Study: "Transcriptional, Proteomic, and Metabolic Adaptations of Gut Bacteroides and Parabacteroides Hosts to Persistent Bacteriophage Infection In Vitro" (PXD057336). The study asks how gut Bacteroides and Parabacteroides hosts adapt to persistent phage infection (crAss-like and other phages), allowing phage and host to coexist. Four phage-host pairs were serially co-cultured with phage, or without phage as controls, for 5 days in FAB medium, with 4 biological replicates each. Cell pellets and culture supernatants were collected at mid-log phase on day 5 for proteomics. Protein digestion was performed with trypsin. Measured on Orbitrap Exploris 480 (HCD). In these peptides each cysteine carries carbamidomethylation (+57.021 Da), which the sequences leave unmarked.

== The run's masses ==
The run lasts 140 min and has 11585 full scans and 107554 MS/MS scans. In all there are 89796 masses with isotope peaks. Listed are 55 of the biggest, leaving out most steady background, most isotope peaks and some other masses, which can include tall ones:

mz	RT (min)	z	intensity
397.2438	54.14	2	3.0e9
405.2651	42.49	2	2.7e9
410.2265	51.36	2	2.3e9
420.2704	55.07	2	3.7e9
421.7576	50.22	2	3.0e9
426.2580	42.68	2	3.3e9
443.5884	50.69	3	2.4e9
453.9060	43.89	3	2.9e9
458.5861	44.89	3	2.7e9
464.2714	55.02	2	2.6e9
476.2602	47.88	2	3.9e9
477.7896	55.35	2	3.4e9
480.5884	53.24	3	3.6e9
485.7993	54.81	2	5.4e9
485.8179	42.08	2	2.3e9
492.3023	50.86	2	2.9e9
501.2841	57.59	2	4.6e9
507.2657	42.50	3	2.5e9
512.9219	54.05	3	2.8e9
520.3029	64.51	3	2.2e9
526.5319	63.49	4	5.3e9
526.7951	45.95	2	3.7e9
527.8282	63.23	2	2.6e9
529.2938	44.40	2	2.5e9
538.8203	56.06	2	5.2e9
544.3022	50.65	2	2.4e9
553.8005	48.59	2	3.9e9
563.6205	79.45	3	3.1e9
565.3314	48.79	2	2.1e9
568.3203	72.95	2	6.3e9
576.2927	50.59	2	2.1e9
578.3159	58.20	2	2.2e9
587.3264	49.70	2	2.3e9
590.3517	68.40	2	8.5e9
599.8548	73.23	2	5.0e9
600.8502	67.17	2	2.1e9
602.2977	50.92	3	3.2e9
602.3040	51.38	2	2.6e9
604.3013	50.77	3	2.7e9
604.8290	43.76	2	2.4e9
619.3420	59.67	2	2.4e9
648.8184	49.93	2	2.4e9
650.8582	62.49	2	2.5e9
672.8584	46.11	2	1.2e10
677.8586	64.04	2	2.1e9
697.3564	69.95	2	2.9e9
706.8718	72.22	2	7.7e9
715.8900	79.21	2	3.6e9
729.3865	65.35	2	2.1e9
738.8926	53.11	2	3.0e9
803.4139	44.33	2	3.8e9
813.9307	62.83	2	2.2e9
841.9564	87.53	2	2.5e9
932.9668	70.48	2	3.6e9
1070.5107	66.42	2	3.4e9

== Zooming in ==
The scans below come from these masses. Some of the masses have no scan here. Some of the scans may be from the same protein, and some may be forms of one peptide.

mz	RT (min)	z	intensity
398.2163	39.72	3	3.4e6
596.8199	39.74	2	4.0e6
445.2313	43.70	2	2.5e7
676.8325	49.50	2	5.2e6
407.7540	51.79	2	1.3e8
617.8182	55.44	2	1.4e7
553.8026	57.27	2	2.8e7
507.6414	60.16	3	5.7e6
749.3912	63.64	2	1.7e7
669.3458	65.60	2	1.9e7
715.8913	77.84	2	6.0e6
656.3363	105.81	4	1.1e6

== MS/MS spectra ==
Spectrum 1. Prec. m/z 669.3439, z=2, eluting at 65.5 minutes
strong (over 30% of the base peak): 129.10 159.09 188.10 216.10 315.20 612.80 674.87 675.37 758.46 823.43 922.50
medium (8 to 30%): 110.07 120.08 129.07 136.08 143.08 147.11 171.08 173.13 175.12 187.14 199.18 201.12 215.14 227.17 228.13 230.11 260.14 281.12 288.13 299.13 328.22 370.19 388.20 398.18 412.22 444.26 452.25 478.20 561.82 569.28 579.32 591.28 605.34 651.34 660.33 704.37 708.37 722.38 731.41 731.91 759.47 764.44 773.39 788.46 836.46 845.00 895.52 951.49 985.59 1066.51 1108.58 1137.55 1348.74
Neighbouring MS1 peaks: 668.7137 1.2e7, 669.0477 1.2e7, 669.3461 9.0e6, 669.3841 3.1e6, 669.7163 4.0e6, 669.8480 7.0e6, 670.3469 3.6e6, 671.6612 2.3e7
Fragment annotation: 147.11 y1, 452.25 y4, 651.34 y6, 722.38 y7, 823.43 y8, 412.22 y8(2+), 922.50 y9, 1108.58 y10, 129.07 b2, 230.11 b3, 129.10 y1-H2O, 704.37 y7-H2O, 398.18 b4-H2O, 120.08 imm F, 159.09 imm W
Ranking: {"GATWVTAAQTGFK": 0.99}
Further peaks fit a co-eluting peptide: NTTIIIPEHNIPAFKPAK, 3+, precursor 668.71. Ions: 216.10 b2, 315.20 y3, 758.46 y7, 985.59 y9, 1348.74 y12

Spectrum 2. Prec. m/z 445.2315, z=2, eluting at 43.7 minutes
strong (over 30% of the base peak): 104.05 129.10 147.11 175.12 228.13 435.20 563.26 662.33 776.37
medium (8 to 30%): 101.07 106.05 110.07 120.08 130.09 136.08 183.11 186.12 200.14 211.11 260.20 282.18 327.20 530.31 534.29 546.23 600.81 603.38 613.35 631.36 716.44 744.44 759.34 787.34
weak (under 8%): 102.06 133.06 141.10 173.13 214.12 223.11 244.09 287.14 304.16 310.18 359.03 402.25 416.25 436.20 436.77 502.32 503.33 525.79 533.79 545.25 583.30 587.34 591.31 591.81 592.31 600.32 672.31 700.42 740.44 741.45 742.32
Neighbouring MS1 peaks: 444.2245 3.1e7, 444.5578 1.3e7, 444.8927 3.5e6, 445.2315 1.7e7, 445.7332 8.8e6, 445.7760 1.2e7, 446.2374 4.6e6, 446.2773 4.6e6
Fragment annotation: 175.12 y1, 304.16 y2, 435.20 y3, 563.26 y4, 662.33 y5, 776.37 y6, 228.13 b2, 327.20 b3, 287.14 y2-NH3, 545.25 y4-H2O, 546.23 y4-NH3, 759.34 y6-NH3, 211.11 b2-NH3, 310.18 b3-NH3, 200.14 a2, 186.12 int(NV-CO), 214.12 int(NV), 101.07 imm Q, 102.06 imm E, 104.05 imm M
Ranking: {"LNVQMER": 0.99}

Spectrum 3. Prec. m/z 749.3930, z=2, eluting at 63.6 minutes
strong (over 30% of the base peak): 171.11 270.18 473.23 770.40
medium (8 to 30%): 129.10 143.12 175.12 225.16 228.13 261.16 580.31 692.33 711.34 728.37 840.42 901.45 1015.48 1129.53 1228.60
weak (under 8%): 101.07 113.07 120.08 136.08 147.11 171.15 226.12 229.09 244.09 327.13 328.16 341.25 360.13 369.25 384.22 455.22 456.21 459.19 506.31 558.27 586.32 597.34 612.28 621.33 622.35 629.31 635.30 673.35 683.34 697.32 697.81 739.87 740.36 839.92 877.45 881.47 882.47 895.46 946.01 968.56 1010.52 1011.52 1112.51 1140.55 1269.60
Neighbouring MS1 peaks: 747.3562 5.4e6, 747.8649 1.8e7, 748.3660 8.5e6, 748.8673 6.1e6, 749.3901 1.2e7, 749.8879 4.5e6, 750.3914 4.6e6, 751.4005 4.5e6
Fragment annotation: 147.11 y1, 261.16 y2, 473.23 y4, 586.32 y5, 673.35 y6, 770.40 y7, 901.45 y8, 1015.48 y9, 1129.53 y10, 1228.60 y11, 171.11 b2, 270.18 b3, 369.25 b4, 597.34 b6, 728.37 b7, 129.10 y1-H2O, 455.22 y4-H2O, 456.21 y4-NH3, 1112.51 y10-NH3, 580.31 b6-NH3, 711.34 b7-NH3, 143.12 a2, 341.25 a4, 229.09 int(NN), 327.13 int(PDN), 328.16 int(VNN), 360.13 int(NNM), 384.22 int(AVVN)
Ranking: {"VAVVNNMPSIPDNK": 0.99}

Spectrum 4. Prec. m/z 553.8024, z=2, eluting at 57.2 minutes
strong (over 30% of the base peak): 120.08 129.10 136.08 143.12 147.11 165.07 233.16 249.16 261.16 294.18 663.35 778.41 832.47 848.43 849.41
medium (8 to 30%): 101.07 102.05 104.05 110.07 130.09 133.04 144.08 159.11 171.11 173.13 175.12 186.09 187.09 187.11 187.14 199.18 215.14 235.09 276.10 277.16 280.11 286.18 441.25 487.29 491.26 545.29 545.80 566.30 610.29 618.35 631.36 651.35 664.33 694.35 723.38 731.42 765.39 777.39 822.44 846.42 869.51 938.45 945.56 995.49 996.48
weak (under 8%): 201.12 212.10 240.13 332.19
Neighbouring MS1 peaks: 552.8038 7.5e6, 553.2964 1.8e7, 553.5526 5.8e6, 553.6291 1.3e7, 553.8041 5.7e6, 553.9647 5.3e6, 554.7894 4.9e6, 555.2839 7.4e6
Fragment annotation: none made
Ranking: no confident match

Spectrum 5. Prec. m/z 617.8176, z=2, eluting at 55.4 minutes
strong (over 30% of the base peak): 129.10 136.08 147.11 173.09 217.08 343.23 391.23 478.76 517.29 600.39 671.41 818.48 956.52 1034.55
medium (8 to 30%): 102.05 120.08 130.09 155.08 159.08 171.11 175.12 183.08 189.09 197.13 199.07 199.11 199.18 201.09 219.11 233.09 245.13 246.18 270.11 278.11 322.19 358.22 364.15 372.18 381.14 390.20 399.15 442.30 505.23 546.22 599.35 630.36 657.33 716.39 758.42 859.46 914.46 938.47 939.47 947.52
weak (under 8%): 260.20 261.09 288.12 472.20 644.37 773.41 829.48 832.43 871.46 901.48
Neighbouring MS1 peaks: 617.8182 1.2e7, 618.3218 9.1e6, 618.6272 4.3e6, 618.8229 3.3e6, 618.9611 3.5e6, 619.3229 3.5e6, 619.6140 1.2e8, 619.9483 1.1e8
Fragment annotation: 147.11 y1, 246.18 y2, 343.23 y3, 442.30 y4, 671.41 y7, 818.48 y8, 947.52 y9, 1034.55 y10, 201.09 b2, 288.12 b3, 129.10 y1-H2O, 130.09 y1-NH3, 183.08 b2-H2O, 270.11 b3-H2O, 399.15 b4-H2O, 546.22 b5-H2O, 102.05 a1, 173.09 a2, 159.08 int(AS), 189.09 int(SE-CO), 197.13 int(VP), 199.07 int(SE-H2O), 217.08 int(SE), 219.11 int(FA), 364.15 int(SEF), 120.08 imm F
Ranking: {"EASEFAGTVPVK": 0.99}

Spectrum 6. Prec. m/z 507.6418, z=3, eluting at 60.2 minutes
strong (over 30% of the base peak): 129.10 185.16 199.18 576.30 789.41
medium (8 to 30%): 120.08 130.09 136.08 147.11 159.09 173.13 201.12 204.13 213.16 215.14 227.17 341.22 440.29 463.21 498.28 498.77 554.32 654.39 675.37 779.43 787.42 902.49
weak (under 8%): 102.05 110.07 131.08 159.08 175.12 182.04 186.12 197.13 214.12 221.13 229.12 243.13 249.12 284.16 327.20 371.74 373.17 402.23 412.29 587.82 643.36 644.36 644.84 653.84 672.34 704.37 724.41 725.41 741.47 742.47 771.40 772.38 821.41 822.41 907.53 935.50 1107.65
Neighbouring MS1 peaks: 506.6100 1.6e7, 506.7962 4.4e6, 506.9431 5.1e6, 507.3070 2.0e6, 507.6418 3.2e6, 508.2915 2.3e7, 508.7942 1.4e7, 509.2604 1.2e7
Fragment annotation: 147.11 y1, 197.13 y3(2+), 779.43 y7, 907.53 y8, 1107.65 y10, 554.32 y10(2+), 654.39 y12(2+), 213.16 b2, 129.10 y1-H2O, 130.09 y1-NH3, 185.16 a2, 120.08 imm F
Ranking: {"VITVTVKPTTSFVK via the M+1 peak": 0.85, "none of these": 0.15}

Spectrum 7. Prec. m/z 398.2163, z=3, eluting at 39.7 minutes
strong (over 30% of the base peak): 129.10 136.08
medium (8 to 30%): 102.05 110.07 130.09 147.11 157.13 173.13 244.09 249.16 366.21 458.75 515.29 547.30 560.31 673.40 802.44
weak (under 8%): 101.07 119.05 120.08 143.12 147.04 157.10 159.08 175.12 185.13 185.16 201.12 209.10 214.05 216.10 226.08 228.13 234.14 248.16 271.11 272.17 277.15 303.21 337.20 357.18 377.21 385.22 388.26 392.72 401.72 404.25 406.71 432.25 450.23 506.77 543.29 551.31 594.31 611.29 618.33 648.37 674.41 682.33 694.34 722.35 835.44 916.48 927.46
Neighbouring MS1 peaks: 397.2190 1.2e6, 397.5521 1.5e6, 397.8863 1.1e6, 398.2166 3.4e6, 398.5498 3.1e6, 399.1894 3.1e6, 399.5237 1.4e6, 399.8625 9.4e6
Fragment annotation: 147.11 y1, 303.21 y2, 432.25 y3, 560.31 y4, 673.40 y5, 337.20 y5(2+), 802.44 y6, 401.72 y6(2+), 916.48 y7, 458.75 y7(2+), 515.29 y8(2+), 277.15 b2, 129.10 y1-H2O, 130.09 y1-NH3, 543.29 y4-NH3, 392.72 y6-H2O(2+), 450.23 y7-NH3(2+), 506.77 y8-NH3(2+), 249.16 a2, 216.10 int(NE-CO), 226.08 int(NE-H2O), 228.13 int(LN), 244.09 int(NE), 357.18 int(LNE), 101.07 imm Q, 102.05 imm E, 136.08 imm Y
Ranking: {"YLNELQERK": 0.99}

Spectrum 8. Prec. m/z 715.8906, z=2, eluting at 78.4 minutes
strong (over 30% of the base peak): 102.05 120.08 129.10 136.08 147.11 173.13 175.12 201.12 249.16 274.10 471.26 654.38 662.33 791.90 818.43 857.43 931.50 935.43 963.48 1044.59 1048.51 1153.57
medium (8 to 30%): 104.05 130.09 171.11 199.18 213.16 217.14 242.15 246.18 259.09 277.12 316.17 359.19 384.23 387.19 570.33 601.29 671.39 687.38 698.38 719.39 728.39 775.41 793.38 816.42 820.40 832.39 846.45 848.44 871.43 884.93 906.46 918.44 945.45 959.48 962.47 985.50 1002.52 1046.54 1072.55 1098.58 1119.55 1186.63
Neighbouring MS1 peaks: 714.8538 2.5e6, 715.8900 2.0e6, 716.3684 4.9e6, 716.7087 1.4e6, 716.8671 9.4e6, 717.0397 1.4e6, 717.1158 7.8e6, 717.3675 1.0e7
Fragment annotation: 147.11 y1, 662.33 y6, 818.43 y8, 931.50 y9, 1044.59 y10, 274.10 b3, 387.19 b4, 129.10 y1-H2O, 130.09 y1-NH3, 201.12 y2-NH3, 359.19 a4, 102.05 imm E
Ranking: {"TDGIIIGVDEVTAK": 0.90}
Further peaks fit a co-eluting peptide: LGAAAIDAIM[Oxidation]EGQR, 2+, precursor 716.36. Ions: 171.11 b2, 175.12 y1, 242.15 b3, 820.40 y7, 935.43 y8, 1048.51 y9

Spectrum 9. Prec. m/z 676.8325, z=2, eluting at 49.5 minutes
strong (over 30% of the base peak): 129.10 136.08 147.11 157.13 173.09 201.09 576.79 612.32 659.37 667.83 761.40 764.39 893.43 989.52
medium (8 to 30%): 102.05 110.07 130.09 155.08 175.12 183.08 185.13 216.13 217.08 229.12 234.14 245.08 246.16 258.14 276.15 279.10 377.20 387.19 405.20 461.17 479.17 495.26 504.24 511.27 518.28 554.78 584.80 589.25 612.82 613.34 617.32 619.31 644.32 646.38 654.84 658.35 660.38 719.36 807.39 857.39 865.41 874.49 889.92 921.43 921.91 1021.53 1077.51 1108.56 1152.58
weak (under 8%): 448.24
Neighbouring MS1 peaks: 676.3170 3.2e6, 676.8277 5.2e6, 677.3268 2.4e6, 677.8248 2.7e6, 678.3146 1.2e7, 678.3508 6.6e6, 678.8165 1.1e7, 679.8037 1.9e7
Fragment annotation: 147.11 y1, 276.15 y2, 405.20 y3, 518.28 y4, 646.38 y5, 761.40 y6, 874.49 y7, 989.52 y8, 495.26 y8(2+), 1152.58 y9, 576.79 y9(2+), 201.09 b2, 479.17 b4, 1077.51 b9, 129.10 y1-H2O, 130.09 y1-NH3, 258.14 y2-H2O, 387.19 y3-H2O, 183.08 b2-H2O, 461.17 b4-H2O, 102.05 a1, 173.09 a2, 667.83 parent-H2O(2+), 229.12 int(DI), 279.10 int(YD), 136.08 imm Y
Ranking: {"EAYDIDKIEEK": 0.99}

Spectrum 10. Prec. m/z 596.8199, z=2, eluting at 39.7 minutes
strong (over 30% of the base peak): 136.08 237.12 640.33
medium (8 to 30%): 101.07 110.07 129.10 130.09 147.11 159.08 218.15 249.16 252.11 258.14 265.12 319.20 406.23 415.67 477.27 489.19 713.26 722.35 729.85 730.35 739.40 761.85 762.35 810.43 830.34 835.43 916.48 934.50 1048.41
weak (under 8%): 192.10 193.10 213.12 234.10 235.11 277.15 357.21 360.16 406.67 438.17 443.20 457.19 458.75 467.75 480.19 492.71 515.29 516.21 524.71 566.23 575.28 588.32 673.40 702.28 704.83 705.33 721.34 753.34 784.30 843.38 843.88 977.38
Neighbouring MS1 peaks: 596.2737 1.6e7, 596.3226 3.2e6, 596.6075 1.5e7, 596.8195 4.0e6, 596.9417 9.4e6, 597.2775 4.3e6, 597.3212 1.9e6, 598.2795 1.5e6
Same neutral mass as scan 7, at another charge and at about the same time. Shared peaks include scan 7's b2, y1, y5, y7, y7(2+) and y8(2+).
Fragment annotation: 147.11 y1, 673.40 y5, 916.48 y7, 458.75 y7(2+), 515.29 y8(2+), 277.15 b2, 129.10 y1-H2O, 130.09 y1-NH3, 249.16 a2, 101.07 imm Q, 136.08 imm Y
Ranking: {"YLNELQERK": 0.70, "TGVVLSNKMDK via the M+1 peak": 0.10, "none of these": 0.20}
Further peaks fit a co-eluting peptide: TYGGHGEQM[Oxidation]AVYASTAK, 3+, precursor 596.27. Ions: 218.15 y2, 265.12 b2, 319.20 y3, 406.23 y4, 477.27 y5, 640.33 y6, 702.28 b7, 739.40 y7, 810.43 y8, 830.34 b8, 977.38 b9, 1048.41 b10

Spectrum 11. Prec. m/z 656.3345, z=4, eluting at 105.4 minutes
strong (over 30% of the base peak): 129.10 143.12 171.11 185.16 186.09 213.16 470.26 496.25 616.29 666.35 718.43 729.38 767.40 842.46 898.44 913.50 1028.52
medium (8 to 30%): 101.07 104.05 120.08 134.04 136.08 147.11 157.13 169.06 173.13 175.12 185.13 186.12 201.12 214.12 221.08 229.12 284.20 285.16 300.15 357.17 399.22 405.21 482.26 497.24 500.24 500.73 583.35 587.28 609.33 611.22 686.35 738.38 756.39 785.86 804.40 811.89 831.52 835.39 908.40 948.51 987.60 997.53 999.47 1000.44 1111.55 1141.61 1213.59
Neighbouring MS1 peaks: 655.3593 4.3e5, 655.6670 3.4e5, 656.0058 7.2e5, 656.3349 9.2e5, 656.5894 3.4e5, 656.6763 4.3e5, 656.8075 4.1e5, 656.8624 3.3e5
Fragment annotation: none made
Ranking: no confident match
A peptide near this m/z would explain some peaks: GQVTELGAVNVMTGIYTGR, 3+, precursor 656.00. Ions: 175.12 y1, 186.09 b2, 285.16 b3, 496.25 y4, 609.33 y5, 666.35 y6, 756.39 b8, 767.40 y7, 898.44 y8, 1111.55 y10

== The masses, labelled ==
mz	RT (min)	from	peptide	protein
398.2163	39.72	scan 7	YLNELQERK	Uncharacterized protein (A0A6N2WS66)
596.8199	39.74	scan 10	YLNELQERK (uncertain)	Uncharacterized protein (A0A6N2WS66), if the peptide is right
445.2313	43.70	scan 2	LNVQMER	Uncharacterized protein (A0A6N2WS66)
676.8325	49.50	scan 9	EAYDIDKIEEK	Uncharacterized protein (A0A6N2WS66)
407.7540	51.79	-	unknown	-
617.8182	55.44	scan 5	EASEFAGTVPVK	Uncharacterized protein (A0A6N2WS66)
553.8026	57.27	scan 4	unknown	-
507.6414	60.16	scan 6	VITVTVKPTTSFVK via the M+1 peak	BACON domain-containing protein (A0A6N2WWI5)
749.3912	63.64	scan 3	VAVVNNMPSIPDNK	Uncharacterized protein (A0A6N2WS66)
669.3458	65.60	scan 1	GATWVTAAQTGFK	BACON domain-containing protein (A0A6N2WWI5)
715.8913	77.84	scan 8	TDGIIIGVDEVTAK	BACON domain-containing protein (A0A6N2WWI5)
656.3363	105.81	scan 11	unknown	-

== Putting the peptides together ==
- Scans 1, 6 and 8: 3 peptides of BACON domain-containing protein (BILFYP9_03882, A0A6N2WWI5, Bacteroides intestinalis). These scans cover residues 88-101 and 219-245 of its 328 residues.
- Scans 2, 3, 5, 7 and 9: 5 peptides of Uncharacterized protein (BILFYP9_03582, A0A6N2WS66, Bacteroides intestinalis). These scans cover residues 44-57, 220-231, 314-324, 344-352 and 358-364 of its 369 residues. Scan 10 may belong here too.